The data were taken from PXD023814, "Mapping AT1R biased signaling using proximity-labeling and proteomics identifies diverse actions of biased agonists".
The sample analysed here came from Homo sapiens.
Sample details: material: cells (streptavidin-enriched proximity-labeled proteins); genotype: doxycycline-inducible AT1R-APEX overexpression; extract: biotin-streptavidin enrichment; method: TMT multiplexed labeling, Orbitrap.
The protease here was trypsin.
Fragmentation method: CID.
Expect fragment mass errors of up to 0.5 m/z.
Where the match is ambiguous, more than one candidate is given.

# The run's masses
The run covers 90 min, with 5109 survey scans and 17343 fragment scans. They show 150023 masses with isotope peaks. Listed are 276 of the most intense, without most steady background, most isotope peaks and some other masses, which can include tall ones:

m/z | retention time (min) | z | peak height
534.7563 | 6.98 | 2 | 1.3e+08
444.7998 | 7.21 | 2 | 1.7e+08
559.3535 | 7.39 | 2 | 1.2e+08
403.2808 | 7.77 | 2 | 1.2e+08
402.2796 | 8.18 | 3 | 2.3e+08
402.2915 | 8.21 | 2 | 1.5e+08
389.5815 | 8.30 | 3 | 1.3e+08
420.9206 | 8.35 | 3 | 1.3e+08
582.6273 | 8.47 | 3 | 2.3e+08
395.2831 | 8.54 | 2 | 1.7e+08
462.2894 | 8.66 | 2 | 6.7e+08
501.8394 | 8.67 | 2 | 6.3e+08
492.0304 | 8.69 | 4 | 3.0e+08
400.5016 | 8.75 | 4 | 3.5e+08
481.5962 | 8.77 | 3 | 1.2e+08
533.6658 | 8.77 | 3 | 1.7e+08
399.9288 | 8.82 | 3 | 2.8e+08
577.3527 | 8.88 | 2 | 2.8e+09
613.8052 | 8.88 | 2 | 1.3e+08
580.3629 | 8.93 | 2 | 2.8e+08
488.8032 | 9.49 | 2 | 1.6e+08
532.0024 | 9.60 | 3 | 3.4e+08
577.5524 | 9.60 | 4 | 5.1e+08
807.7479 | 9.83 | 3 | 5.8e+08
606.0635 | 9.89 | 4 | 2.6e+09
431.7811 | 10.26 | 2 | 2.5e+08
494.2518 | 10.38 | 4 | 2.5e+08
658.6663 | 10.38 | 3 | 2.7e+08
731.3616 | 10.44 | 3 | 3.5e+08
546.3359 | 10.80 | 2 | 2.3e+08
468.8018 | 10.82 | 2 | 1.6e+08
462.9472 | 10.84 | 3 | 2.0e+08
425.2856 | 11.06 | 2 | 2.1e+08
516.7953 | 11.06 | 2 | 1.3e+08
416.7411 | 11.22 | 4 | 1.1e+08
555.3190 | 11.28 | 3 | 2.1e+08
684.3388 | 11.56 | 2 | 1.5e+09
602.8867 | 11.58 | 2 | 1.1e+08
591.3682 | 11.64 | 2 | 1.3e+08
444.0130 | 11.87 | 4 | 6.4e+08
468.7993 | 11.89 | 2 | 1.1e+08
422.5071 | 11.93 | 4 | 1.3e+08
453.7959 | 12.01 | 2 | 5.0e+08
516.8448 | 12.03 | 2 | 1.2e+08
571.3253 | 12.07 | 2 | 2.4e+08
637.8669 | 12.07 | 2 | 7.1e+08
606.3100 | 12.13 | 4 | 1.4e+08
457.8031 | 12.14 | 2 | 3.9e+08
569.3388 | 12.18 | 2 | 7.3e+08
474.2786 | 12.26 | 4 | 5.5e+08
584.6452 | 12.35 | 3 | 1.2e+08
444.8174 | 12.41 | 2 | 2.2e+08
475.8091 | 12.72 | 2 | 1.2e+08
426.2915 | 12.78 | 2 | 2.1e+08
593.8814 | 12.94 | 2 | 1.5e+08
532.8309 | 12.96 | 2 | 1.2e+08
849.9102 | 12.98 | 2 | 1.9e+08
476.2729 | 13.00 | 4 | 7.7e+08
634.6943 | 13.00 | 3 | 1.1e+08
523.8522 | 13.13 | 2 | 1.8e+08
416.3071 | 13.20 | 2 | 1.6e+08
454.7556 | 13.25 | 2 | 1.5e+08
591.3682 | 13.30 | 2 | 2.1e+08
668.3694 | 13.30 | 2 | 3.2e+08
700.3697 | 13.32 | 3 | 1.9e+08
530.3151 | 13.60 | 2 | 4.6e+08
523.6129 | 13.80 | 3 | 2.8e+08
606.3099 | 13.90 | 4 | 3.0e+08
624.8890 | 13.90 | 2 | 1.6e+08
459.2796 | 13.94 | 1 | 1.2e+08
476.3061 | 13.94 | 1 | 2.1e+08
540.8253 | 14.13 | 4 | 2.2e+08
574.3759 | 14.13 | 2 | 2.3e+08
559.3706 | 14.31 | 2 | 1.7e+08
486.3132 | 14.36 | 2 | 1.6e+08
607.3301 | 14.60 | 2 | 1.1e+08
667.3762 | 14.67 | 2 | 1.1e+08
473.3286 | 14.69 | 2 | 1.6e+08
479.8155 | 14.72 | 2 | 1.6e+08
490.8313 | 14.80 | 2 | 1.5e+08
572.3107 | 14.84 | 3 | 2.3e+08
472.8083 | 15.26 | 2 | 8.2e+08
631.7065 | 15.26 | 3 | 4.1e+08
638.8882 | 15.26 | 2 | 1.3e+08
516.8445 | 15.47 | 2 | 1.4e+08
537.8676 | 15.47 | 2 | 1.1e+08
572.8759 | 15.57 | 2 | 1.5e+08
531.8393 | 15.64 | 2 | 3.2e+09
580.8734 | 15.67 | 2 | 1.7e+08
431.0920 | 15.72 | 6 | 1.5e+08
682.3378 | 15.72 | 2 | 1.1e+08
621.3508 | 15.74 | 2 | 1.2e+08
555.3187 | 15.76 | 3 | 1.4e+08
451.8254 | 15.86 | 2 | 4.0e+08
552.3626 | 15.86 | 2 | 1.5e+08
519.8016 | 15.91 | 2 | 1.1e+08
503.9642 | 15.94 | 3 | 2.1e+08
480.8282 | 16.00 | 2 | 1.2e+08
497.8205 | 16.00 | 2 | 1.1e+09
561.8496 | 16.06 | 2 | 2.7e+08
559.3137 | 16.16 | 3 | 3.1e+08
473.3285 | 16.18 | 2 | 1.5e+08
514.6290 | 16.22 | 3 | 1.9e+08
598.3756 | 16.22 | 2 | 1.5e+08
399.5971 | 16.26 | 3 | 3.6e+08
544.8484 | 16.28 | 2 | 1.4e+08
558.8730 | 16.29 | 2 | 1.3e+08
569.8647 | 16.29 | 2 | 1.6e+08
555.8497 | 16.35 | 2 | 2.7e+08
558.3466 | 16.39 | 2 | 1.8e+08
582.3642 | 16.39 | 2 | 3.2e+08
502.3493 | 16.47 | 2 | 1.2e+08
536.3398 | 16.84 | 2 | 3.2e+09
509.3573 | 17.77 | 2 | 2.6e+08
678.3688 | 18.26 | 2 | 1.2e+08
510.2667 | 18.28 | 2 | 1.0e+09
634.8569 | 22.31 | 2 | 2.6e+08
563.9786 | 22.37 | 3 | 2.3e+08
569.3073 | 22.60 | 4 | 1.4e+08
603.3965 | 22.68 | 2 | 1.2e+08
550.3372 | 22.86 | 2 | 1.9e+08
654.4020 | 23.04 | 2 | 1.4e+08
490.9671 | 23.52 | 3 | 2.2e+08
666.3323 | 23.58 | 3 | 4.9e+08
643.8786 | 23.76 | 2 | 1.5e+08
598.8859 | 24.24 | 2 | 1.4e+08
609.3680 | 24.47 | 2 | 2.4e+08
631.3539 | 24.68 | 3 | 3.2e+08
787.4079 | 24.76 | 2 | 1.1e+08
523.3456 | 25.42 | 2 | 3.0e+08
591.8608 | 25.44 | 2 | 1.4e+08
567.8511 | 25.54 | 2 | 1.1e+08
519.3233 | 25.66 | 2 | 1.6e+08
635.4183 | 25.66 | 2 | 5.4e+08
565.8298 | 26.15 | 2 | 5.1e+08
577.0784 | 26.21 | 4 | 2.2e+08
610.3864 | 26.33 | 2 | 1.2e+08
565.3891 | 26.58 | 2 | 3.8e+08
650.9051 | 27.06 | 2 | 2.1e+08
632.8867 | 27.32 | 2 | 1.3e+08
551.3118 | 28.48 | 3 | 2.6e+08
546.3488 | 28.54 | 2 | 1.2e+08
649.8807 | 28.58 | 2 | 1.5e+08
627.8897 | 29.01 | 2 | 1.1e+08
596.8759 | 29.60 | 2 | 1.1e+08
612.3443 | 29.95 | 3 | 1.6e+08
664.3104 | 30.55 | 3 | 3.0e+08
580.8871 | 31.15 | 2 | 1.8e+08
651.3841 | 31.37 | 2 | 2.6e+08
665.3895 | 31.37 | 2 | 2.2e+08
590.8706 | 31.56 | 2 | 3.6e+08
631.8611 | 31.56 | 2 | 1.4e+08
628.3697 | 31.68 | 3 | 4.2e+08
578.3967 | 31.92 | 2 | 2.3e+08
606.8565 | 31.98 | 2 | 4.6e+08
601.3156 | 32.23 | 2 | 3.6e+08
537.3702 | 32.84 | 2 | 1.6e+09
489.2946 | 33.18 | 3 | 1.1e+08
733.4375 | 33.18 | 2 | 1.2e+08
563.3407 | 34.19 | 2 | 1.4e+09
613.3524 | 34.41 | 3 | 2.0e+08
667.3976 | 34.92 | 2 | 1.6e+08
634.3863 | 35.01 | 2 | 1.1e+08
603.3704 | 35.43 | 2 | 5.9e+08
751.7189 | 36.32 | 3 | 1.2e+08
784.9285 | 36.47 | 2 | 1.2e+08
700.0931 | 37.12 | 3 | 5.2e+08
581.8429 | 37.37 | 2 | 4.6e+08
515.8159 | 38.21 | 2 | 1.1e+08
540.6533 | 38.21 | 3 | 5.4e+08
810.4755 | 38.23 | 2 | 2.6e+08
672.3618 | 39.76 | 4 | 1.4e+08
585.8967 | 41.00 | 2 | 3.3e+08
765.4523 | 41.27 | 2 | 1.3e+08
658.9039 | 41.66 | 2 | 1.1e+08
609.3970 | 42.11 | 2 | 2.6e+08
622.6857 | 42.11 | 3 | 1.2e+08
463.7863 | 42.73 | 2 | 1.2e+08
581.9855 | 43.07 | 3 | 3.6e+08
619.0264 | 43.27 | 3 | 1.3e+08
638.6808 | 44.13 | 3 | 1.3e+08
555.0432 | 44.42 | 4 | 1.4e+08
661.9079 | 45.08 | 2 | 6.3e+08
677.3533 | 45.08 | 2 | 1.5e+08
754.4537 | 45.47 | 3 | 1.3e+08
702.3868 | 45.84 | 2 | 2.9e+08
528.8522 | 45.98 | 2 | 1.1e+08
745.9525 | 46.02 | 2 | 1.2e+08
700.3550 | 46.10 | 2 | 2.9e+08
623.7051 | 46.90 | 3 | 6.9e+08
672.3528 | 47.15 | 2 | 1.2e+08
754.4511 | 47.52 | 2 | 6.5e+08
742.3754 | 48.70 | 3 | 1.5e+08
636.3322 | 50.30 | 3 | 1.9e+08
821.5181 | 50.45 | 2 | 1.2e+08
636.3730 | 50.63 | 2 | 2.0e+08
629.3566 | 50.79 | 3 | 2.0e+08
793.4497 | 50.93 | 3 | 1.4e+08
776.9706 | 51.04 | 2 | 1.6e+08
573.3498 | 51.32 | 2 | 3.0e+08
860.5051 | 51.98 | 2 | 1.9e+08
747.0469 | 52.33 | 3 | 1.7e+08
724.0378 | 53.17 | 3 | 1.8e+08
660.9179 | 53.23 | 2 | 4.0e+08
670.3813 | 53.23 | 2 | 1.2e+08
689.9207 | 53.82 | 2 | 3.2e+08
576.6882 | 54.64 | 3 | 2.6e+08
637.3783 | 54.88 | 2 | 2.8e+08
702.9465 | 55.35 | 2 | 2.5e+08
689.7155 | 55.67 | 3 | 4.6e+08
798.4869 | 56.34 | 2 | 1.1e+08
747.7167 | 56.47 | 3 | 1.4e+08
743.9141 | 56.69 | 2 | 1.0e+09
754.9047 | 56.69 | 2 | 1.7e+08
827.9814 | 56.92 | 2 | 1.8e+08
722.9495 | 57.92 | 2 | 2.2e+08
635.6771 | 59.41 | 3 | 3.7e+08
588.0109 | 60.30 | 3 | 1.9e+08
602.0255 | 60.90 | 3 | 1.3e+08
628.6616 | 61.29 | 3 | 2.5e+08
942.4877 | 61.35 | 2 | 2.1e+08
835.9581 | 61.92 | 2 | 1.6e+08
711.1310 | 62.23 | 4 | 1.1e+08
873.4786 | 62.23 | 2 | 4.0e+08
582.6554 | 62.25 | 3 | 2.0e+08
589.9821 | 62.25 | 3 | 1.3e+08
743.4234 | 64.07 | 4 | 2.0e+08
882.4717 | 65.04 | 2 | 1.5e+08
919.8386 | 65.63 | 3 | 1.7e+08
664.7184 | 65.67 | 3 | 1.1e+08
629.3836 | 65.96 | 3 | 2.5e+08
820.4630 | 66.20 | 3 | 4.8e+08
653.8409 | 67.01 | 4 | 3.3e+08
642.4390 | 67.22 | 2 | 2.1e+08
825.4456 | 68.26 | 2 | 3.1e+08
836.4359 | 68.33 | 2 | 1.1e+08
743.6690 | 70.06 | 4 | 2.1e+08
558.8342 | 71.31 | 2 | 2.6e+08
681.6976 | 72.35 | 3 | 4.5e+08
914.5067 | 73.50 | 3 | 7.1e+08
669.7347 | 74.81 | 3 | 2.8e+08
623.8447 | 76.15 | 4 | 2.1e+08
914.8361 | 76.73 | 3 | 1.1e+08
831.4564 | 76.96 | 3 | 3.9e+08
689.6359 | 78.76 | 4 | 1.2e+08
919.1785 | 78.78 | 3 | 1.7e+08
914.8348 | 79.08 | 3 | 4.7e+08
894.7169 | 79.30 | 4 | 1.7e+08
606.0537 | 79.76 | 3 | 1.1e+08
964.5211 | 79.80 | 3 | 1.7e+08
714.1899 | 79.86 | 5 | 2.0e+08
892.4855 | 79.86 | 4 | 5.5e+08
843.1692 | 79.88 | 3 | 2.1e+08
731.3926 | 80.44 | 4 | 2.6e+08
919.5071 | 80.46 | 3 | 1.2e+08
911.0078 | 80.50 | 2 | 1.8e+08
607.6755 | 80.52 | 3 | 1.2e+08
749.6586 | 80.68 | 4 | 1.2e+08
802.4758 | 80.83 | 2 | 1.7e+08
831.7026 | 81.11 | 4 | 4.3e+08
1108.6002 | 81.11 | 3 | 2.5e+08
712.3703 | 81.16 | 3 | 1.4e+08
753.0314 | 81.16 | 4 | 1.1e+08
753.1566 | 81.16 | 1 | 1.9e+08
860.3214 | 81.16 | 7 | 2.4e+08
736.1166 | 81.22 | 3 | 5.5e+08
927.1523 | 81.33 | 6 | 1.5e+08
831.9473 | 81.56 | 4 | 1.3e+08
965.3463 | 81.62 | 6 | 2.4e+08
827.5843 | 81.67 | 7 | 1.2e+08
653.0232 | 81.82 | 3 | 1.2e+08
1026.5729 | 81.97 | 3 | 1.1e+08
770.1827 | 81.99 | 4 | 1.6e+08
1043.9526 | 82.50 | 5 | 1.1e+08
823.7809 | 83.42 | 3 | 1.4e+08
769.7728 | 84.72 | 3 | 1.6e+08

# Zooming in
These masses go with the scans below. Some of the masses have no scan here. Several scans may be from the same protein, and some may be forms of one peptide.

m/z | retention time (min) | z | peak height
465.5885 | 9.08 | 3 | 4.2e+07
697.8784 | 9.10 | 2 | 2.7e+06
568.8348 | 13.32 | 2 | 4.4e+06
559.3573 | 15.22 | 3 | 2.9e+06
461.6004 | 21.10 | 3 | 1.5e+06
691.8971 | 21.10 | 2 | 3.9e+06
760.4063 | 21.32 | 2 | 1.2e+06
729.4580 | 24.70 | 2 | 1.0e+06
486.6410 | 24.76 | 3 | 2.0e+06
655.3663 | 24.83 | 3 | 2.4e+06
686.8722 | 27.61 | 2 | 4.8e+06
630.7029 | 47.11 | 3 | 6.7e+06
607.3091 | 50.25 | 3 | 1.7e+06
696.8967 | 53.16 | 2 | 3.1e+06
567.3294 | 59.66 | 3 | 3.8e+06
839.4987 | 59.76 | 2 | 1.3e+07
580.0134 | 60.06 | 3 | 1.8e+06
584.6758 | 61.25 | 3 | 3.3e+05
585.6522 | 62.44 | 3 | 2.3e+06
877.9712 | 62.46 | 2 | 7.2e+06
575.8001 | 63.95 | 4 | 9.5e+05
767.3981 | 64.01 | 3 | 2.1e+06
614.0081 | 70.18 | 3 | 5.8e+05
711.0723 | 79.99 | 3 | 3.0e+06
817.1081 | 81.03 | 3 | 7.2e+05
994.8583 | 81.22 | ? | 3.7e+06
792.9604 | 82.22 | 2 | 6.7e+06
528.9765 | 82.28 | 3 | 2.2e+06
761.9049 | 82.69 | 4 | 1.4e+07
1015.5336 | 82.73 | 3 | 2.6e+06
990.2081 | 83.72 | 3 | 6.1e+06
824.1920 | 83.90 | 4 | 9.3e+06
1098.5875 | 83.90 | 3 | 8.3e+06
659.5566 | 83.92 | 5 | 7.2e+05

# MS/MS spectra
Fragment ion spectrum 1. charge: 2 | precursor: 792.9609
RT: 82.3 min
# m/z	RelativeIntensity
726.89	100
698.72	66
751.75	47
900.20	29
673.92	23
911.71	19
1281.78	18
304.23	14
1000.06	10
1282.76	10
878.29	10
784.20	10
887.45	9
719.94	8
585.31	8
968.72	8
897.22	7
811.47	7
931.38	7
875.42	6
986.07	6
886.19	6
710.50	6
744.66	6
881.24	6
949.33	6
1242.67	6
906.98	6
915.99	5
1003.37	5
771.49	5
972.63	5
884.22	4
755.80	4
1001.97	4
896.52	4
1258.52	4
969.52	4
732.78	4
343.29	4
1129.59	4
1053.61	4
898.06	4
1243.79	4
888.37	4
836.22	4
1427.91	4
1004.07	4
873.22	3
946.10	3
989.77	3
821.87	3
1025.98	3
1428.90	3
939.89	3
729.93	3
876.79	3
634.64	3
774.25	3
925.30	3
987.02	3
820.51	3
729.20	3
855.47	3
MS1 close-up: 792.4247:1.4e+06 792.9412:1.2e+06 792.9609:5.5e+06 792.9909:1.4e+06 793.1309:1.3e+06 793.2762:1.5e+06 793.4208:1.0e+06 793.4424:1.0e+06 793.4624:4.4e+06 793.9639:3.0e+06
Annotation:
304.23,y2 +ER
774.25,y6
887.45,y7 +L
1129.59,y9 +EL
1242.67,y10 +L
343.29,b1 +[+229.1629]-L
585.31,b3 +LE
698.72,b4 +L
811.47,b5 +L
1053.61,b7 +NQ
1281.78,b9 +LD
784.20,parent-18^2
888.37,y7 M+1
1243.79,y10 M+1
1282.76,b9 M+1
Peptide matches:
1. [+229.1629]-LLELLNQLDER | 0.99
Protein: Hepatocyte growth factor-regulated tyrosine kinase substrate (HGS, O14964)

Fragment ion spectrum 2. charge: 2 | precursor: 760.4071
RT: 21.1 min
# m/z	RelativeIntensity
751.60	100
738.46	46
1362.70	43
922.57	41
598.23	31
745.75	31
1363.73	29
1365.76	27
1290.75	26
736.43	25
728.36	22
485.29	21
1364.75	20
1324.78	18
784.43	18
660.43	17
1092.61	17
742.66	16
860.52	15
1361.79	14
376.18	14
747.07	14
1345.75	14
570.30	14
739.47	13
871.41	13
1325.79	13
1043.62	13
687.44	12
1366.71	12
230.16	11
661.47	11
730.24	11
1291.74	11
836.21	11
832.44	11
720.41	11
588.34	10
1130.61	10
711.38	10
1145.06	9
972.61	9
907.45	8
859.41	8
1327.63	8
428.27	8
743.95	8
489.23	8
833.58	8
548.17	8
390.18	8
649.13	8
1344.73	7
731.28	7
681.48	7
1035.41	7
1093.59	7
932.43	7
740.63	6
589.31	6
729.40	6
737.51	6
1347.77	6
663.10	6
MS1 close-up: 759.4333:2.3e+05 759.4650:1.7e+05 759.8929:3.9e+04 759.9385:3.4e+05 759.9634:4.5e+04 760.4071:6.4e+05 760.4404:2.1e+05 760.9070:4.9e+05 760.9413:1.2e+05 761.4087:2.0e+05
Annotation:
390.18,y3 +SQR
548.17,y5 +AS
736.43,y7 +ST
922.57,y8 +W
1035.41,y9 +L
1092.61,y10 +G
428.27,b2 +[+229.1629]-PT
485.29,b3 +G
598.23,b4 +L
784.43,b5 +W
871.41,b6 +S
972.61,b7 +T
1043.62,b8 +A
1130.61,b9 +S
1345.75,b11 +SQ
1327.63,b11-18
570.30,a4
751.60,parent-18^2
737.51,y7 M+1
1093.59,y10 M+1
Peptide matches:
1. [+229.1629]-PTGLWSTASSQR | 0.99
Protein: LIM domain-containing protein 1 (LIMD1, Q9UGP4)

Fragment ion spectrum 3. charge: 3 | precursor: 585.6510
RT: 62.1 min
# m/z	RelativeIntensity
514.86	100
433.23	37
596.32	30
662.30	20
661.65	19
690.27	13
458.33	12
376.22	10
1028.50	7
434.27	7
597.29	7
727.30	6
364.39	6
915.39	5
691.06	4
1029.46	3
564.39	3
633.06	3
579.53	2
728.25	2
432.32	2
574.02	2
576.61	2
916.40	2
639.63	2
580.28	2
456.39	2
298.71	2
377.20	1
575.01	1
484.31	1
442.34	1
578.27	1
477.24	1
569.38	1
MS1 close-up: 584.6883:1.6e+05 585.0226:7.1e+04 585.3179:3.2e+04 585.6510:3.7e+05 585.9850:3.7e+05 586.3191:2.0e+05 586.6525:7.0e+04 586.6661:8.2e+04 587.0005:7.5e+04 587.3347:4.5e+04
Annotation:
376.22,y1 +K[+229.1629]
433.23,y2 +G
596.32,y3 +Y
727.30,y4 +M
364.39,y4^2
915.39,b6
458.33,b6^2
1028.50,b7 +I
514.86,b7^2
662.30,b9^2 +MY
690.27,b10^2 +G
377.20,y1 M+1
434.27,y2 M+1
597.29,y3 M+1
728.25,y4 M+1
916.40,b6 M+1
1029.46,b7 M+1
Peptide matches:
1. [+229.1629]-WMAPEAIMYGK[+229.1629] | 0.99
Protein: Tyrosine-protein kinase transmembrane receptor ROR2 (ROR2, Q01974)

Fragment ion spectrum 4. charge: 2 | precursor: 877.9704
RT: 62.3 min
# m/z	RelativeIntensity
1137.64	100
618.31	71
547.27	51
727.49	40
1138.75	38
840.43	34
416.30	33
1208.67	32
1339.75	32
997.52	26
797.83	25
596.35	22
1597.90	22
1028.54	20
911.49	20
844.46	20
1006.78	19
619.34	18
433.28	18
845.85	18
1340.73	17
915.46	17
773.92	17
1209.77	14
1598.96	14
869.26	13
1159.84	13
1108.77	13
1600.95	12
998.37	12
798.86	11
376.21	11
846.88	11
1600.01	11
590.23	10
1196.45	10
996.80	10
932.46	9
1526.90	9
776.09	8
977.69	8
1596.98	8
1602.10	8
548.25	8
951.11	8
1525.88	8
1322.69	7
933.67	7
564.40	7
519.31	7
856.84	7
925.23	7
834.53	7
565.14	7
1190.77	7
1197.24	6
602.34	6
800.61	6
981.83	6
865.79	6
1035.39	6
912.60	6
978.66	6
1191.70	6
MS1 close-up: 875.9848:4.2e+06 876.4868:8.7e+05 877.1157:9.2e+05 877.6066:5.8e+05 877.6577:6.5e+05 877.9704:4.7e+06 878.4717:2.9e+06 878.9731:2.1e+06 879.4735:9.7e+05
Same neutral mass as scan 3, in a different charge state and at about the same time. Recurring here: that scan's b6, b7, y1, y2, y3 and y4.
Annotation:
376.21,y1 +K[+229.1629]
433.28,y2 +G
596.35,y3 +Y
727.49,y4 +M
840.43,y5 +I
911.49,y6 +A
1137.64,y8 +PE
1208.67,y9 +A
1339.75,y10 +M
416.30,b1 +[+229.1629]-W
547.27,b2 +M
618.31,b3 +A
844.46,b5 +PE
915.46,b6 +A
1028.54,b7 +I
1190.77,y9-18
519.31,a2
590.23,a3
869.26,parent-18^2
548.25,b2 M+1
619.34,b3 M+1
912.60,y6 M+1
1138.75,y8 M+1
1209.77,y9 M+1
1340.73,y10 M+1
Peptide matches:
1. [+229.1629]-WMAPEAIMYGK[+229.1629] | 0.99
Protein: Tyrosine-protein kinase transmembrane receptor ROR2 (ROR2, Q01974)

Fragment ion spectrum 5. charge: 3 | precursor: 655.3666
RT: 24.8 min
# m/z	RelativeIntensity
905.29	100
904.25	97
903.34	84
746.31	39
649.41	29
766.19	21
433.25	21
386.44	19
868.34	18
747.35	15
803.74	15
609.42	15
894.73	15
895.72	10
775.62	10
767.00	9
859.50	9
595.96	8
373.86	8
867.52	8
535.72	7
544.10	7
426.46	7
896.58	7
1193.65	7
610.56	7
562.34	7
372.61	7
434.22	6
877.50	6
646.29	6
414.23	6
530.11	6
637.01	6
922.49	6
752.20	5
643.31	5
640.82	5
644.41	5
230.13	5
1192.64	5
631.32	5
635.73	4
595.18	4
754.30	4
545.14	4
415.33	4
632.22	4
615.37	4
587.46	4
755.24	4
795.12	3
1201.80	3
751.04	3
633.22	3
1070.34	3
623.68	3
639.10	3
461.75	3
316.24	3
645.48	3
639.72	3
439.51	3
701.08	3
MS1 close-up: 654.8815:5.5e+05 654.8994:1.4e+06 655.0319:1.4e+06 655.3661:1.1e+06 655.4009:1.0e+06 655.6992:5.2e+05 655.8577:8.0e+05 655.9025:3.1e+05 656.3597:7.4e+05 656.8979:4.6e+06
Annotation: nothing assigned
Peptide matches: unidentified

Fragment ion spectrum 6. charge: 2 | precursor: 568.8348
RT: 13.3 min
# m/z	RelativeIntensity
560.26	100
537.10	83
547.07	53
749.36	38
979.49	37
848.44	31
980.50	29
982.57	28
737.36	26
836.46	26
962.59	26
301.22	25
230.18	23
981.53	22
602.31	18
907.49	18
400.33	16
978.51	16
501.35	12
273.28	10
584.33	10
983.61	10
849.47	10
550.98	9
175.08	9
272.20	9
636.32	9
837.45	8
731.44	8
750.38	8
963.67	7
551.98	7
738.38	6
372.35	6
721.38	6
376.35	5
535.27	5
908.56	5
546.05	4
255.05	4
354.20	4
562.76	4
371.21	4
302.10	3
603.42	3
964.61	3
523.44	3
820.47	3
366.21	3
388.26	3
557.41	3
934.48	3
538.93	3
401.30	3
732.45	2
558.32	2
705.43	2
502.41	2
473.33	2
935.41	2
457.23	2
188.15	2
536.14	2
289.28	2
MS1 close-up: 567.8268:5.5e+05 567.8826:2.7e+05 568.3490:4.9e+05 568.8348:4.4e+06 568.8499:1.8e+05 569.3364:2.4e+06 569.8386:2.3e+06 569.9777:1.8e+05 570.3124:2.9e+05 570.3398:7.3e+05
Annotation:
175.08,y1 +R
289.28,y2 +N
388.26,y3 +V
535.27,y4 +F
636.32,y5 +T
737.36,y6 +T
836.46,y7 +V
301.22,b1 +[+229.1629]-A
400.33,b2 +V
501.35,b3 +T
602.31,b4 +T
749.36,b5 +F
848.44,b6 +V
962.59,b7 +N
272.20,y2-17
371.21,y3-17
584.33,b4-18
731.44,b5-18
273.28,a1
372.35,a2
473.33,a3
721.38,a5
820.47,a6
560.26,parent-18^2
401.30,b2 M+1
502.41,b3 M+1
536.14,y4 M+1
603.42,b4 M+1
732.45,b5-18 M+1
738.38,y6 M+1
750.38,b5 M+1
837.45,y7 M+1
849.47,b6 M+1
963.67,b7 M+1
Peptide matches:
1. [+229.1629]-AVTTFVNR | 0.99
Protein: Hepatocyte growth factor-regulated tyrosine kinase substrate (HGS, O14964)

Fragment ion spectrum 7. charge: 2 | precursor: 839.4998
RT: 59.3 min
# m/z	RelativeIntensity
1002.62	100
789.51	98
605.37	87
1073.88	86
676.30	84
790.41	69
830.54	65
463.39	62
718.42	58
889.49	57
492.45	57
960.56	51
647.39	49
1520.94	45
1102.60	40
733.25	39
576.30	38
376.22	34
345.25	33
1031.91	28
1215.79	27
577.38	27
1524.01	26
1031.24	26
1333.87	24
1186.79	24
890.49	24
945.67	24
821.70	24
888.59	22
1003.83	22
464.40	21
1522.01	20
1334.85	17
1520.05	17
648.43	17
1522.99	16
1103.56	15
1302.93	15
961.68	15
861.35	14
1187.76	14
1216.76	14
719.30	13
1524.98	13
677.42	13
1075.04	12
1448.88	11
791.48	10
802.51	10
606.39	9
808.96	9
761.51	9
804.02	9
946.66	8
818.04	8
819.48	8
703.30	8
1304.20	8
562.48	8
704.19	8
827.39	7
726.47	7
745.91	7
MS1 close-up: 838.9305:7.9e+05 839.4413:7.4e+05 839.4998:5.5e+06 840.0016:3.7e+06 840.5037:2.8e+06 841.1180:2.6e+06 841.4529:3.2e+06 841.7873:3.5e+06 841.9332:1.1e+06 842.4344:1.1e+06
Annotation:
376.22,y1 +K[+229.1629]
463.39,y2 +S
576.30,y3 +I
647.39,y4 +A
718.42,y5 +A
789.51,y6 +A
888.59,y7 +V
945.67,y8 +G
1002.62,y9 +G
1073.88,y10 +A
1186.79,y11 +L
1333.87,y12 +F
345.25,b1 +[+229.1629]-D
492.45,b2 +F
605.37,b3 +L
676.30,b4 +A
733.25,b5 +G
889.49,b7 +GV
960.56,b8 +A
1102.60,b10 +AA
1215.79,b11 +I
1302.93,b12 +S
830.54,parent-18^2
606.39,b3 M+1
677.42,b4 M+1
719.30,y5 M+1
890.49,b7 M+1
946.66,y8 M+1
961.68,b8 M+1
1075.04,y10 M+1
1103.56,b10 M+1
1187.76,y11 M+1
1216.76,b11 M+1
1334.85,y12 M+1
Peptide matches:
1. [+229.1629]-DFLAGGVAAAISK[+229.1629] | 0.99
Protein: ADP/ATP translocase 2 (SLC25A5, P05141)

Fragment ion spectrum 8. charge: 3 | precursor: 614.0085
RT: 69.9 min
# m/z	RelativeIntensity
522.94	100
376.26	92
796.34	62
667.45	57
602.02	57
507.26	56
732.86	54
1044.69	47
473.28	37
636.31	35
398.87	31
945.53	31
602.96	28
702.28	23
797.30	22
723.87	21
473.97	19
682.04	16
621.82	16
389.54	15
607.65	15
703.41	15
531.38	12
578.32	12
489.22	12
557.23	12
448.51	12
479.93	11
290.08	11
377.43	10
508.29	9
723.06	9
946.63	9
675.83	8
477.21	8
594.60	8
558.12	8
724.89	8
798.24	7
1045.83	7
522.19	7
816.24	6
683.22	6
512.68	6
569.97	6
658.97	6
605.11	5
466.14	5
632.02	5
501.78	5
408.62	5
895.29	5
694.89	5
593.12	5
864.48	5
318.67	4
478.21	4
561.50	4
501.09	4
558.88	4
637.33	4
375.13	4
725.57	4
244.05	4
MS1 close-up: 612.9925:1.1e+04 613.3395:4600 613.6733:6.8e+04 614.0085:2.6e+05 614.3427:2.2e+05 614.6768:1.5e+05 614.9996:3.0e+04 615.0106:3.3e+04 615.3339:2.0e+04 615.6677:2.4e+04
Annotation:
376.26,y1 +K[+229.1629]
507.26,y2 +M
636.31,y3 +E
318.67,y3^2
796.34,y4 +C[+57.0215]
398.87,y4^2
895.29,y5 +V
448.51,y5^2
512.68,y6^2 +E
569.97,y7^2 +N
675.83,y9^2 +VI
408.62,b5^2
945.53,b6 +E
473.28,b6^2
1044.69,b7 +V
522.94,b7^2
667.45,b9^2 +C[+57.0215]E
732.86,b10^2 +M
489.22,y2-18
723.87,b10-18^2
377.43,y1 M+1
508.29,y2 M+1
637.33,y3 M+1
797.30,y4 M+1
946.63,b6 M+1
1045.83,b7 M+1
Peptide matches:
1. [+229.1629]-LFVINEVC[+57.0215]EMK[+229.1629] | 0.99
Protein: Ribosome biogenesis protein BRX1 homolog (BRIX1, Q8TDN6)

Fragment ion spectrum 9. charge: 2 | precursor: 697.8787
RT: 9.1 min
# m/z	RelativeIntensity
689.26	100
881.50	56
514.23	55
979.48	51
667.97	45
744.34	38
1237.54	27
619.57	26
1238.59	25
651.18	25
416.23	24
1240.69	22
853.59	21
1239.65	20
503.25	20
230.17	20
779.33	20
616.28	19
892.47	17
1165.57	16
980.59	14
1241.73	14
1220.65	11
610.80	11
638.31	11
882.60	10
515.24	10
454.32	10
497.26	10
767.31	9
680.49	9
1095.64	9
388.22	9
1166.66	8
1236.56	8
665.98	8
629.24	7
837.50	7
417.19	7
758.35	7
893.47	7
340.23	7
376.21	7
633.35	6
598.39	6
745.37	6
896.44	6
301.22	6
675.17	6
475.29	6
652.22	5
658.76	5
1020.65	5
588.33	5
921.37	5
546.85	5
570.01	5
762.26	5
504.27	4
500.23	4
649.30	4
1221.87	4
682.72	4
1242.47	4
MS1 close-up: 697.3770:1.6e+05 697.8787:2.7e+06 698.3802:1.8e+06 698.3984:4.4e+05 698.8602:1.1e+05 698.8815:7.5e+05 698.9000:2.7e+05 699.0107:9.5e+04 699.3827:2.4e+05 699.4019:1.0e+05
Annotation:
417.19,y4
514.23,y5 +P
651.18,y6 +H
779.33,y7 +Q
892.47,y8 +I
979.48,y9 +S
416.23,b1 +[+229.1629]-W
503.25,b2 +S
616.28,b3 +I
744.34,b4 +Q
881.50,b5 +H
1220.65,b9
610.80,b9^2
497.26,y5-17
633.35,y6-18
762.26,y7-17
598.39,b3-18
388.22,a1
475.29,a2
588.33,a3
689.26,parent-18^2
504.27,b2 M+1
515.24,y5 M+1
652.22,y6 M+1
745.37,b4 M+1
882.60,b5 M+1
893.47,y8 M+1
980.59,y9 M+1
Peptide matches:
1. [+229.1629]-WSIQHPGGQR | 0.99
Protein: Acyl-CoA 6-desaturase (FADS2, O95864)

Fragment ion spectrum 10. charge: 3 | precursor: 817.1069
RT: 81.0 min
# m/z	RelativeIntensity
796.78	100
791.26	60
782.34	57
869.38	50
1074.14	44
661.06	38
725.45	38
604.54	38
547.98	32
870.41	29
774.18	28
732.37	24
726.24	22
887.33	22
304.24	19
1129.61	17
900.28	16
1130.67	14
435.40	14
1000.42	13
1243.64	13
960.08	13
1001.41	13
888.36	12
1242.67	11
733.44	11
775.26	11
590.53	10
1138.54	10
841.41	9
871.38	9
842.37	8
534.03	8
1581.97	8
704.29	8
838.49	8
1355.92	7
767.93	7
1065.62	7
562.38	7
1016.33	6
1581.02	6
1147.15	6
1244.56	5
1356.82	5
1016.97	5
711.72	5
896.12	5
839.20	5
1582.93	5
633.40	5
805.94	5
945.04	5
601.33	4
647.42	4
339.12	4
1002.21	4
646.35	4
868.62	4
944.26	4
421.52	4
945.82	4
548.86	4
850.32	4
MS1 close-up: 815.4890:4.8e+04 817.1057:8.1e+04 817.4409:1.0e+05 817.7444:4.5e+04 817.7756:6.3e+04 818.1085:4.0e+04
Relative to scan 1, the neutral mass is about 864.39 Da heavier. Recurring here: scan 1's y2, y6, y7, y9 and y10.
Annotation:
304.24,y2 +ER
774.18,y6
887.33,y7 +L
1000.42,y8 +L
1129.61,y9 +E
1242.67,y10 +L
1581.02,y13 +PQL
791.26,y13^2
711.72,y18^3
601.33,b4
732.37,b5 +M
869.38,b6 +H
435.40,b6^2
547.98,b8^2 +PQ
604.54,b9^2 +L
661.06,b10^2 +L
725.45,b11^2 +E
782.34,b12^2 +L
838.49,b13^2 +L
1016.33,b16^2 +NQL
1138.54,b18^2 +DE
841.41,a6
733.44,b5 M+1
775.26,y6 M+1
870.41,b6 M+1
888.36,y7 M+1
1130.67,y9 M+1
Peptide matches:
1. [+229.1629]-SINGMHPQLLELLNQLDER | 0.99
Protein: Hepatocyte growth factor-regulated tyrosine kinase substrate (HGS, O14964)

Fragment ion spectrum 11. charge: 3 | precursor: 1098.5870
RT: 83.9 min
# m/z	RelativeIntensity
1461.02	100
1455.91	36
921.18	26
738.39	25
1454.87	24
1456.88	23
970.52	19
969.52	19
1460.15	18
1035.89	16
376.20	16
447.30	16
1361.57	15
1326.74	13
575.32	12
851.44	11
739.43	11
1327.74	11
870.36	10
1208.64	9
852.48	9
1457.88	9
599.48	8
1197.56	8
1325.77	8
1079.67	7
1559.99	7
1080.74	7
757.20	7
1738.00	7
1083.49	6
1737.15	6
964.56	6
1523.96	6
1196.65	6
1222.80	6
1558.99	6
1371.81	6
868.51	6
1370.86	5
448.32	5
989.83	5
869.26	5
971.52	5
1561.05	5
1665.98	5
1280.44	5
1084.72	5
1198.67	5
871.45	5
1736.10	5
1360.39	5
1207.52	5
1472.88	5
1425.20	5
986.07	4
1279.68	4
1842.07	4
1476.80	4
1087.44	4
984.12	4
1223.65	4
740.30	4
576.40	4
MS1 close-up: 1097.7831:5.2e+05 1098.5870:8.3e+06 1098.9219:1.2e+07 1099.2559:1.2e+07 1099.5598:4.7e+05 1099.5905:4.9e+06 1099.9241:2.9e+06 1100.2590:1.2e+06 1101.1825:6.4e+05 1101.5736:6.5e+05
Annotation:
376.20,y1 +K[+229.1629]
447.30,y2 +A
575.32,y3 +Q
738.39,y4 +Y
851.44,y5 +L
964.56,y6 +I
1079.67,y7 +D
1207.52,y8 +Q
1370.86,y9 +Y
757.20,b5
870.36,b6 +L
969.52,b7 +V
1083.49,b8 +N
1196.65,b9 +L
868.51,b14^2
1360.39,b22^2
1460.15,b24^2 +QA
1325.77,b10 or y21-18^2
1454.87,b11 or y10-17
448.32,y2 M+1
576.40,y3 M+1
739.43,y4 M+1
871.45,b6 M+1
Peptide matches:
1. [+229.1629]-NPNAMLVNLEEPLASTYQDILYQAK[+229.1629] | 0.99
Protein: Ras GTPase-activating-like protein IQGAP1 (IQGAP1, P46940)

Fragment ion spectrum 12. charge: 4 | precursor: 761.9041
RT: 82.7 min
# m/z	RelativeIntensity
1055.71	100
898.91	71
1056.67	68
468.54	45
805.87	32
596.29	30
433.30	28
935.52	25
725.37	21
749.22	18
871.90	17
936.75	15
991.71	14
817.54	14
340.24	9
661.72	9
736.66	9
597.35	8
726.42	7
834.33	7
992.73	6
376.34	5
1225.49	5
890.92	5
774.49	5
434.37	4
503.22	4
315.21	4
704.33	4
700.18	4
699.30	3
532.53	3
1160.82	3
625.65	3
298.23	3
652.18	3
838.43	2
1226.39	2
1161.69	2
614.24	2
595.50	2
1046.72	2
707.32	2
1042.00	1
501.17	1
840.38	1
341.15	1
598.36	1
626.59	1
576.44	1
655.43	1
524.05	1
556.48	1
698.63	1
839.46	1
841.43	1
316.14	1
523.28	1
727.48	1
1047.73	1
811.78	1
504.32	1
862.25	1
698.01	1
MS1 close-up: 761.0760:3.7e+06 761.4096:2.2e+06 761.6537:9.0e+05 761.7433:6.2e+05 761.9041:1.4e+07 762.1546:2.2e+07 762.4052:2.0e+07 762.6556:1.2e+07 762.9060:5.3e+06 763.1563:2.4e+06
Annotation:
376.34,y1 +K[+229.1629]
433.30,y2 +G
596.29,y3 +Y
725.37,y4 +E
838.43,y5 +I
935.52,y6 +P
468.54,y6^2
532.53,y7^2 +Q
699.30,b10^2
749.22,b11^2 +V
805.87,b12^2 +L
898.91,b14^2 +GE
991.71,b15^2 +W
1055.71,b16^2 +Q
1160.82,b18^2 +PI
434.37,y2 M+1
597.35,y3 M+1
726.42,y4 M+1
839.46,y5 M+1
Peptide matches:
1. [+229.1629]-DPDVNMLHVFVLGEWQPIEYGK[+229.1629] | 0.99
Protein: Acyl-CoA 6-desaturase (FADS2, O95864)

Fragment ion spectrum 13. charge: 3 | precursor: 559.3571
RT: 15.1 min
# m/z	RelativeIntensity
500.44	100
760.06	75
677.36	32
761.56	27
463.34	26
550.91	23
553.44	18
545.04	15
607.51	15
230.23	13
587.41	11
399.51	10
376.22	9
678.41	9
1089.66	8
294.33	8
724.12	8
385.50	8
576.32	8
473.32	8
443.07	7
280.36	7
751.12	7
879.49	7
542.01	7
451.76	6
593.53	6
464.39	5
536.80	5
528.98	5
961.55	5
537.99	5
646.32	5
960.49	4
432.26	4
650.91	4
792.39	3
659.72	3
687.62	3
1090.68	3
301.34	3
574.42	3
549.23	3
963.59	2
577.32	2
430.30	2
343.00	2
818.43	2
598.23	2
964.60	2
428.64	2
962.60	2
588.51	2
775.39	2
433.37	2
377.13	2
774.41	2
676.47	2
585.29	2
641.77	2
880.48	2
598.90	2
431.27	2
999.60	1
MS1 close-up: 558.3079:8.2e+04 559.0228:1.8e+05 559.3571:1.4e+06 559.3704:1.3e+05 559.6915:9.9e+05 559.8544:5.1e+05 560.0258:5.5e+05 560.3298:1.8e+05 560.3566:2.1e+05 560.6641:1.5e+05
Annotation:
376.22,y1 +K[+229.1629]
463.34,y2 +S
576.32,y3 +I
677.36,y4 +T
792.39,y5 +D
879.49,y6 +S
1089.66,y8 +PI
587.41,b1 +[+229.1629]-K[+229.1629]
294.33,b1^2
399.51,b3^2 +PI
999.60,b5 +SD
500.44,b5^2
550.91,b6^2 +T
607.51,b7^2 +I
650.91,b8^2 +S
553.44,parent-18^3
377.13,y1 M+1
464.39,y2 M+1
577.32,y3 M+1
588.51,b1 M+1
678.41,y4 M+1
880.48,y6 M+1
1090.68,y8 M+1
Peptide matches:
1. [+229.1629]-K[+229.1629]PISDTISK[+229.1629] | 0.99
Protein: Formin-2 (FMN2, Q9NZ56)

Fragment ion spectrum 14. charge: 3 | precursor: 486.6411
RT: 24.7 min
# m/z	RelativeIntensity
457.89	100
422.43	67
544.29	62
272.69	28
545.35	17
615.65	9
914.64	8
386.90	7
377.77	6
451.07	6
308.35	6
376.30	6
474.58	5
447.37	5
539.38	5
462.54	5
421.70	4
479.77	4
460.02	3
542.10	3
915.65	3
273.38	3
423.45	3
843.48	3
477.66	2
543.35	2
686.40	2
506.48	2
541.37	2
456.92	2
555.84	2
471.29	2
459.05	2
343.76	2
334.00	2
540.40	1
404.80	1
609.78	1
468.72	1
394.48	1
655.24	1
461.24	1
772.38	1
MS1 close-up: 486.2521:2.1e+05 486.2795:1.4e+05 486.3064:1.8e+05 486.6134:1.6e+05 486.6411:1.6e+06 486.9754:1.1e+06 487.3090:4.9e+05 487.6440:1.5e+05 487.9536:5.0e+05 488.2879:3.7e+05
Annotation:
376.30,y1 +K[+229.1629]
447.37,y2 +A
544.29,y3 +P
272.69,y3^2
615.65,y4 +A
308.35,y4^2
686.40,y5 +A
386.90,b6^2
843.48,b7 +A
422.43,b7^2
914.64,b8 +A
457.89,b8^2
506.48,b9^2 +P
542.10,b10^2 +A
377.77,b6-18^2
545.35,y3 M+1
915.65,b8 M+1
Peptide matches:
1. [+229.1629]-TALASVAAPAK[+229.1629] | 0.99
Protein: Formin-2 (FMN2, Q9NZ56)

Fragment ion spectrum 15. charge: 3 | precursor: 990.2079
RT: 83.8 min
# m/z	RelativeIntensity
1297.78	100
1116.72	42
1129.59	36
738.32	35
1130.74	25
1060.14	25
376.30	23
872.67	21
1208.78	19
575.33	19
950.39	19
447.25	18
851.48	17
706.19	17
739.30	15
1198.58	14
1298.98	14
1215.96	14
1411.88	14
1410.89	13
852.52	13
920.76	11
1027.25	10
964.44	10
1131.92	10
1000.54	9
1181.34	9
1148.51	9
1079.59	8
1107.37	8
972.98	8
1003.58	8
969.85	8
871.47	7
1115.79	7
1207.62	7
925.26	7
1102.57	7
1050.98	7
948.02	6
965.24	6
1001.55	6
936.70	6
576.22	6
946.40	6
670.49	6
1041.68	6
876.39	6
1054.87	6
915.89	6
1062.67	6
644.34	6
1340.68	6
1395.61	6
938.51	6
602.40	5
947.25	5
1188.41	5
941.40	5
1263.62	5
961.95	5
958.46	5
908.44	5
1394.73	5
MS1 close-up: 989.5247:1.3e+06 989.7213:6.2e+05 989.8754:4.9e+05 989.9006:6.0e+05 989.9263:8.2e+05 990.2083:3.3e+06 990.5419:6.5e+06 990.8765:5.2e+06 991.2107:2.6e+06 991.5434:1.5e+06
Against scan 11, this peptide measures about 325.14 Da lighter. Shared peaks include that scan's y1, y2, y3, y4, y5, y6, y7 and y8. Shifted by that mass, divided by the ion's charge: that scan's b7 to 644.34 (b4 here), b9 to 871.47 (b6 here), b14^2 to 706.19 (b11^2 here).
Annotation:
376.30,y1 +K[+229.1629]
447.25,y2 +A
575.33,y3 +Q
738.32,y4 +Y
851.48,y5 +L
964.44,y6 +I
1079.59,y7 +D
1207.62,y8 +Q
920.76,y14^2
644.34,b4
871.47,b6 +NL
1000.54,b7 +E
1129.59,b8 +E
1410.89,b11 +PLA
706.19,b11^2
1198.58,a9
576.22,y3 M+1
739.30,y4 M+1
965.24,y6 M+1
1001.55,b7 M+1
1130.74,b8 M+1
1411.88,b11 M+1
Peptide matches:
1. [+229.1629]-AMLVNLEEPLASTYQDILYQAK[+229.1629] | 0.99
Protein: Ras GTPase-activating-like protein IQGAP1 (IQGAP1, P46940)

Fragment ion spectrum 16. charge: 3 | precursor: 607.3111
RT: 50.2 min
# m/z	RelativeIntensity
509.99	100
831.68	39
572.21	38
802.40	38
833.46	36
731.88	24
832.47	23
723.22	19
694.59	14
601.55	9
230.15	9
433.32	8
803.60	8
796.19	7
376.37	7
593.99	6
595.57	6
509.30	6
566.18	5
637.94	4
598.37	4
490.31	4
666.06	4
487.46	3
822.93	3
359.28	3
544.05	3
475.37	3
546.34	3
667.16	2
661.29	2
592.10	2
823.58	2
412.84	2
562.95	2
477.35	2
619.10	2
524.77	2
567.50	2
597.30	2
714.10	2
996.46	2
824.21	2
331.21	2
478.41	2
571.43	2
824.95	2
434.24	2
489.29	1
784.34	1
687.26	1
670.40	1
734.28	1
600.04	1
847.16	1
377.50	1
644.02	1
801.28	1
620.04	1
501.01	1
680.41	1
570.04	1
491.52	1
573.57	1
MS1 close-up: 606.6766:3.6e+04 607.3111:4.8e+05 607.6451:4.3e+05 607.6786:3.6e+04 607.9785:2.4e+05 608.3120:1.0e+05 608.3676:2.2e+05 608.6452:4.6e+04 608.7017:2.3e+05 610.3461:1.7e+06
Annotation:
376.37,y1 +K[+229.1629]
490.31,y2 +N
433.32,y5^2 +MMI
487.46,b2 +[+229.1629]-EQ
412.84,b5^2 +LSD[+21.9819]
544.05,b7^2 +MM
666.06,b9^2 +MI
572.21,a3
723.22,b10^2 or y10-17^2
601.55,parent-18^3
377.50,y1 M+1
Peptide matches:
1. [+229.1629]-EQLSDMMMINK[+229.1629] with a sodium ion in place of a proton (+21.982 Da) (unlocalised) | 0.50
2. other | 0.50
Protein: Ras GTPase-activating-like protein IQGAP1 (IQGAP1, P46940), if the peptide is right

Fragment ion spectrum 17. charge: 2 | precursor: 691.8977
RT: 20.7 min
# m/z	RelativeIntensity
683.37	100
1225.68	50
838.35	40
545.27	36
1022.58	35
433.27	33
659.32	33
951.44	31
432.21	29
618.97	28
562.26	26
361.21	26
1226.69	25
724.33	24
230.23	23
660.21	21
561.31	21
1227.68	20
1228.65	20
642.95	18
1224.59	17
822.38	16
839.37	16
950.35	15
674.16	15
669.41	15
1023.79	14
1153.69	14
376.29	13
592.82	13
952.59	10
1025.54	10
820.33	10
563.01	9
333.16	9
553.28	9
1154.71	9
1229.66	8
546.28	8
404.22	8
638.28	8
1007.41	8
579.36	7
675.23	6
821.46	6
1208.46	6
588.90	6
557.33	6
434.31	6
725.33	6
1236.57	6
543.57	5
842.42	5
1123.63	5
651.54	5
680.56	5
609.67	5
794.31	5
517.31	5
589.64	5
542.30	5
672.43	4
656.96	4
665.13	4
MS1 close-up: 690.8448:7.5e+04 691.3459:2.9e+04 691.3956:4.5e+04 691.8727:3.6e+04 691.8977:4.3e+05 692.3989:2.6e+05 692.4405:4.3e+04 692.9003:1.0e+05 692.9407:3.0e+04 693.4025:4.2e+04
Annotation:
376.29,y1 +K[+229.1629]
433.27,y2 +G
561.31,y3 +Q
724.33,y4 +Y
838.35,y5 +N
951.44,y6 +L
1022.58,y7 +A
361.21,b1 +[+229.1629]-M
432.21,b2 +A
545.27,b3 +L
659.32,b4 +N
822.38,b5 +Y
950.35,b6 +Q
1007.41,b7 +G
333.16,a1
404.22,a2
517.31,a3
794.31,a5
434.31,y2 M+1
546.28,b3 M+1
725.33,y4 M+1
839.37,y5 M+1
952.59,y6 M+1
Peptide matches:
1. [+229.1629]-MALNYQGK[+229.1629] | 0.99
Protein: Phospholipid-transporting ATPase IG (ATP11C, Q8NB49)

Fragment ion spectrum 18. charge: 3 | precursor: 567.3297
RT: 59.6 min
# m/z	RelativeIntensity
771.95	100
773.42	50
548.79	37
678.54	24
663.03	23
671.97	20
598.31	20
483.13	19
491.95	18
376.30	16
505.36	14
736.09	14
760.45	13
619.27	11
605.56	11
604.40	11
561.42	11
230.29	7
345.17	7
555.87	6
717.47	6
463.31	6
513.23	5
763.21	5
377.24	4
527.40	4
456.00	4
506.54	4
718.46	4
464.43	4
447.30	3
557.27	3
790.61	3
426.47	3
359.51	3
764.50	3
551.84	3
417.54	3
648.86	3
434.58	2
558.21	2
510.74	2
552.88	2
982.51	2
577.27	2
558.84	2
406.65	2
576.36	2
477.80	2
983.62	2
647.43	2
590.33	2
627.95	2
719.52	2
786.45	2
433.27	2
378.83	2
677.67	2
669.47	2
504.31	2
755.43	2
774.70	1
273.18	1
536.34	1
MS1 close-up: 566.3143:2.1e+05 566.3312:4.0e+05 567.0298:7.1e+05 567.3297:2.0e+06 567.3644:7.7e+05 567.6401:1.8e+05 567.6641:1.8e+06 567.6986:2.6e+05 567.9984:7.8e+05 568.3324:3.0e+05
Annotation: nothing assigned
Peptide matches: unassigned

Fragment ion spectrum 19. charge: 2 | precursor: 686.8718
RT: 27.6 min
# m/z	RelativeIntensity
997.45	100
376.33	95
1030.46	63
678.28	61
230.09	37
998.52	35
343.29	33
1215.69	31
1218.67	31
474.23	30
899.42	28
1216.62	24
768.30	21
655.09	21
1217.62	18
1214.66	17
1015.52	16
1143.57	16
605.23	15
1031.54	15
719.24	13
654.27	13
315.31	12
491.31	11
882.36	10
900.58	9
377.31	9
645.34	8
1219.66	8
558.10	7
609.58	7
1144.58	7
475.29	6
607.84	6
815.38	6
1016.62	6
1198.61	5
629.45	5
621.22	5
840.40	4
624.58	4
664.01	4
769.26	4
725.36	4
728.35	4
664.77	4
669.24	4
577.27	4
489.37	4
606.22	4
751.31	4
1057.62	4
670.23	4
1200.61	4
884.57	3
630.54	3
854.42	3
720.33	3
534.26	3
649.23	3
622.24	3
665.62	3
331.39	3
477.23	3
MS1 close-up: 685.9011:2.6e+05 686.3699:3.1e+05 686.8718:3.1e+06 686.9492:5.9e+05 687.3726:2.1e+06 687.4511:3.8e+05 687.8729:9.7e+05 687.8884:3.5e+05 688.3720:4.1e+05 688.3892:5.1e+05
Annotation:
376.33,y1 +K[+229.1629]
491.31,y2 +D
654.27,y3 +Y
768.30,y4 +N
899.42,y5 +M
1030.46,y6 +M
343.29,b1 +[+229.1629]-I
474.23,b2 +M
605.23,b3 +M
719.24,b4 +N
882.36,b5 +Y
997.45,b6 +D
751.31,y4-17
315.31,a1
577.27,a3
854.42,a5
678.28,parent-18^2
377.31,y1 M+1
475.29,b2 M+1
606.22,b3 M+1
720.33,b4 M+1
769.26,y4 M+1
900.58,y5 M+1
998.52,b6 M+1
1031.54,y6 M+1
Peptide matches:
1. [+229.1629]-IMMNYDK[+229.1629] | 0.99
Protein: Phosphatidylinositol 3-kinase regulatory subunit gamma (PIK3R3, Q92569)

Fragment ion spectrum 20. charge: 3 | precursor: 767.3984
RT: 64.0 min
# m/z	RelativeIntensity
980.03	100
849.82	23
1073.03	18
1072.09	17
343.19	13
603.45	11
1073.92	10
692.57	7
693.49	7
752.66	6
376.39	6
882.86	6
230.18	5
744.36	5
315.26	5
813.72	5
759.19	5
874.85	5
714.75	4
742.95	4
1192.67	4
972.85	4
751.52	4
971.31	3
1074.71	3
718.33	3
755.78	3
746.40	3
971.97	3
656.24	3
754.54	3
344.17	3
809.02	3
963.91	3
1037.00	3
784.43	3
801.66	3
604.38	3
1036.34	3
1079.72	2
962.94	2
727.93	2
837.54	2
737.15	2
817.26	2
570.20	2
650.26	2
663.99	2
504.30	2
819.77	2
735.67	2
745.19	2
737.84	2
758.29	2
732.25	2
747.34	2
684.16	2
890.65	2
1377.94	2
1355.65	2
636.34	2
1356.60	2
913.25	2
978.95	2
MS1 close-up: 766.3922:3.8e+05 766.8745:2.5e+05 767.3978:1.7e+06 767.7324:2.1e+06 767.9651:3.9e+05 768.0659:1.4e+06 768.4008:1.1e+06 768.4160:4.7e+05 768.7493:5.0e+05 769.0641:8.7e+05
Annotation:
376.39,y1 +K[+229.1629]
504.30,y2 +Q
603.45,y3 +V
744.36,y10^2
809.02,y11^2 +E
343.19,b1 +[+229.1629]-L
813.72,b5
849.82,b12^2
315.26,a1
604.38,y3 M+1
Peptide matches:
1. [+229.1629]-LPLMEC[+57.0215]VQMTQDVQK[+229.1629] plus a sodium ion in place of a proton (+21.982 Da), site not determined | 0.90
Protein: ATP-dependent 6-phosphofructokinase, platelet type (PFKP, Q01813)

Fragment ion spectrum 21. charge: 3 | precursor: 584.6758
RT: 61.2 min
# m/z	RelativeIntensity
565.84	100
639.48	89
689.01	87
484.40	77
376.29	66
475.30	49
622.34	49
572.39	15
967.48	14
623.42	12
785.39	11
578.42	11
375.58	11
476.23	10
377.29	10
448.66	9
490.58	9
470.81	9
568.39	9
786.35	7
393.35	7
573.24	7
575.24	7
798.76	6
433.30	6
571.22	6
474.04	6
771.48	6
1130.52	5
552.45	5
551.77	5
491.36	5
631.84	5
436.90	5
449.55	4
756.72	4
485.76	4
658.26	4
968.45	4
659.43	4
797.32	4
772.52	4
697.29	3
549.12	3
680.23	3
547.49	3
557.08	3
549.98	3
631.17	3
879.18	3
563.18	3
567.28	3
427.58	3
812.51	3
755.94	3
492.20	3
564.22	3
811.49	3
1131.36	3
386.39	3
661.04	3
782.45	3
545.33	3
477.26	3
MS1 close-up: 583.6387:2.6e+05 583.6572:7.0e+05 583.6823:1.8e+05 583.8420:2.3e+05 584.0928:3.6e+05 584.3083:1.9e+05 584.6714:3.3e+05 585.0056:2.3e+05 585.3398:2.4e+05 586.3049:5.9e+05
Annotation:
376.29,y1 +K[+229.1629]
475.30,y2 +V
622.34,y3 +F
785.39,y4 +Y
485.76,y6^2 +NA
572.39,b4
782.45,b6 +PI
448.66,b7^2 +N
967.48,b8 +A
484.40,b8^2
1130.52,b9 +Y
565.84,b9^2
639.48,b10^2 +F
689.01,b11^2 +V
377.29,y1 M+1
476.23,y2 M+1
573.24,b4 M+1
623.42,y3 M+1
968.45,b8 M+1
1131.36,b9 M+1
Peptide matches:
1. [+229.1629]-DGGLPINAYFVK[+229.1629] | 0.99
Protein: Cell adhesion molecule-related/down-regulated by oncogenes (CDON, Q4KMG0)

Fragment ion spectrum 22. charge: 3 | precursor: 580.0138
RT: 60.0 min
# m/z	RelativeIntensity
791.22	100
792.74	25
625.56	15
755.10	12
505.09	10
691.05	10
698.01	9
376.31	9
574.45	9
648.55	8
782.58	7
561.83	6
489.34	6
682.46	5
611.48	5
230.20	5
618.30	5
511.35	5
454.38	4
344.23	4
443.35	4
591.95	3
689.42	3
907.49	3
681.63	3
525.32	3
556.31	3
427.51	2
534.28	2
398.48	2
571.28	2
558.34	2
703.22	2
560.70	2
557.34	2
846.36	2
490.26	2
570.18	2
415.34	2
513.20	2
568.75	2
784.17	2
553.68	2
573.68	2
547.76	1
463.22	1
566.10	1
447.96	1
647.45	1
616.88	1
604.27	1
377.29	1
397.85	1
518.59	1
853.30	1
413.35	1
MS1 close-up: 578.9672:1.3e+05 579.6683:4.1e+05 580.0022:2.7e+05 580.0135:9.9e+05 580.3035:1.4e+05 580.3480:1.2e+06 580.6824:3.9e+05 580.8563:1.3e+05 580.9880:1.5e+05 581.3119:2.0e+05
Annotation:
376.31,y1 +K[+229.1629]
489.34,y2 +L
907.49,y6
454.38,y6^2
591.95,y8^2 +FQ
648.55,y9^2 +I
698.01,y10^2 +V
344.23,b1 +[+229.1629]-N
443.35,b2 +V
556.31,b3 +I
625.56,b9^2
574.45,parent-18^3
377.29,y1 M+1
490.26,y2 M+1
Peptide matches:
1. [+229.1629]-NVIFQPVAELK[+229.1629] + a sodium ion in place of a proton (+21.982 Da) (site open) | 0.90
Protein: ATP-dependent 6-phosphofructokinase, platelet type (PFKP, Q01813)

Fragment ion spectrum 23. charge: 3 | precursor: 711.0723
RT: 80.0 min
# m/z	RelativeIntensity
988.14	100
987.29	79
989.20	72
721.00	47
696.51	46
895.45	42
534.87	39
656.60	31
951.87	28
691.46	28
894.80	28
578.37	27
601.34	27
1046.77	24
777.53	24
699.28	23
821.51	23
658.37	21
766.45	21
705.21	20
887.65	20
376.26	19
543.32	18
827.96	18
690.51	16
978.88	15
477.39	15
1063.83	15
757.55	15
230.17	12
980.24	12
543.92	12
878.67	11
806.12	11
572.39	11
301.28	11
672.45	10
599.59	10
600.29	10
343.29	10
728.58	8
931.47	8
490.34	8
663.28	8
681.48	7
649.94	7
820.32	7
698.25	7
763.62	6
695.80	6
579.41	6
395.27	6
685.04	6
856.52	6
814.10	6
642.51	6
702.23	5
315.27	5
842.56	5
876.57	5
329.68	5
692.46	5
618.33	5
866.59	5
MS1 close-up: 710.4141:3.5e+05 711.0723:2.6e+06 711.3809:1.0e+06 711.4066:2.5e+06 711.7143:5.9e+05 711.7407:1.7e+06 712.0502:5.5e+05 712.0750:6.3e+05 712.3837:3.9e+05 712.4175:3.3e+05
Annotation: nothing assigned
Peptide matches: unidentified

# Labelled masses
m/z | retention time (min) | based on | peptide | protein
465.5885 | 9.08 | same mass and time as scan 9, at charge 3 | [+229.1629]-WSIQHPGGQR | FADS2
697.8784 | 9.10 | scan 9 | [+229.1629]-WSIQHPGGQR | FADS2
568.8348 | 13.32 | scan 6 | [+229.1629]-AVTTFVNR | HGS
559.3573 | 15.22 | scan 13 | [+229.1629]-K[+229.1629]PISDTISK[+229.1629] | FMN2
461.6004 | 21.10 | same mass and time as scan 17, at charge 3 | [+229.1629]-MALNYQGK[+229.1629] | ATP11C
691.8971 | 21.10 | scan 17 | [+229.1629]-MALNYQGK[+229.1629] | ATP11C
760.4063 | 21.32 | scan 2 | [+229.1629]-PTGLWSTASSQR | LIMD1
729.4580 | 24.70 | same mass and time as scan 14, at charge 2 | [+229.1629]-TALASVAAPAK[+229.1629] | FMN2
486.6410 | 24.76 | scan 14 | [+229.1629]-TALASVAAPAK[+229.1629] | FMN2
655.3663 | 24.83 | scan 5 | not assigned | -
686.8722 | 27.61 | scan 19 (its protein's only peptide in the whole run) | [+229.1629]-IMMNYDK[+229.1629] | PIK3R3 (rests on one peptide)
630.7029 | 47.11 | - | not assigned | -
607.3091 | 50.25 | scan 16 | [+229.1629]-EQLSDMMMINK[+229.1629] + a sodium ion in place of a proton (+21.982 Da) (site open) (only a guess) | IQGAP1, if the peptide is right
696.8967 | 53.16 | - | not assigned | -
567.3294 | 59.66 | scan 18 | not assigned | -
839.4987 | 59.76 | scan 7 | [+229.1629]-DFLAGGVAAAISK[+229.1629] | SLC25A5
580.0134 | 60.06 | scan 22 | [+229.1629]-NVIFQPVAELK[+229.1629], carrying a sodium ion in place of a proton (+21.982 Da) at an undetermined site | PFKP
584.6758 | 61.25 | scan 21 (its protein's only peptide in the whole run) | [+229.1629]-DGGLPINAYFVK[+229.1629] | CDON (rests on one peptide)
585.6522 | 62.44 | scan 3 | [+229.1629]-WMAPEAIMYGK[+229.1629] | ROR2
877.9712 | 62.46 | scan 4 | [+229.1629]-WMAPEAIMYGK[+229.1629] | ROR2
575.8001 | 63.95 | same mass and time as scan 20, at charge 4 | [+229.1629]-LPLMEC[+57.0215]VQMTQDVQK[+229.1629] + a sodium ion in place of a proton (+21.982 Da) (site open) | PFKP
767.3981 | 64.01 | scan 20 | [+229.1629]-LPLMEC[+57.0215]VQMTQDVQK[+229.1629] plus a sodium ion in place of a proton (+21.982 Da), site not determined | PFKP
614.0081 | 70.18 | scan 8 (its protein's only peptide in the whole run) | [+229.1629]-LFVINEVC[+57.0215]EMK[+229.1629] | BRIX1 (rests on one peptide)
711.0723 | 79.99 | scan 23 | not assigned | -
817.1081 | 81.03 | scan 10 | [+229.1629]-SINGMHPQLLELLNQLDER | HGS
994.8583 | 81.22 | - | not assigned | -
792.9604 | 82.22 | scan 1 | [+229.1629]-LLELLNQLDER | HGS
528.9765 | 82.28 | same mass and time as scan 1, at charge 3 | [+229.1629]-LLELLNQLDER | HGS
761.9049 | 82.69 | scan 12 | [+229.1629]-DPDVNMLHVFVLGEWQPIEYGK[+229.1629] | FADS2
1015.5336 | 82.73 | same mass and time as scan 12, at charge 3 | [+229.1629]-DPDVNMLHVFVLGEWQPIEYGK[+229.1629] | FADS2
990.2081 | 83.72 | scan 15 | [+229.1629]-AMLVNLEEPLASTYQDILYQAK[+229.1629] | IQGAP1
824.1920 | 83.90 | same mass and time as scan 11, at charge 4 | [+229.1629]-NPNAMLVNLEEPLASTYQDILYQAK[+229.1629] | IQGAP1
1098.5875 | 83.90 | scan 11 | [+229.1629]-NPNAMLVNLEEPLASTYQDILYQAK[+229.1629] | IQGAP1
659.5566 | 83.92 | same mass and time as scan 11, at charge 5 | [+229.1629]-NPNAMLVNLEEPLASTYQDILYQAK[+229.1629] | IQGAP1

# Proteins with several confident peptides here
- Scans 1, 6 and 10: 3 peptides of Hepatocyte growth factor-regulated tyrosine kinase substrate (HGS, O14964). These scans cover residues 415-422 and 445-463 of its 777 residues.
- Scans 9 and 12: 2 peptides of Acyl-CoA 6-desaturase (FADS2, O95864). These scans cover residues 49-58 and 230-251 of its 444 residues.
- Scans 11 and 15: 2 peptides of Ras GTPase-activating-like protein IQGAP1 (IQGAP1, P46940). These scans cover residues 242-266 of its 1657 residues. Scan 16 may belong here too.
- Scans 13 and 14: 2 peptides of Formin-2 (FMN2, Q9NZ56). These scans cover residues 457-467 and 1342-1350 of its 1722 residues.
- Scans 20 and 22: 2 peptides of ATP-dependent 6-phosphofructokinase, platelet type (PFKP, Q01813). These scans cover residues 355-369 and 726-736 of its 784 residues.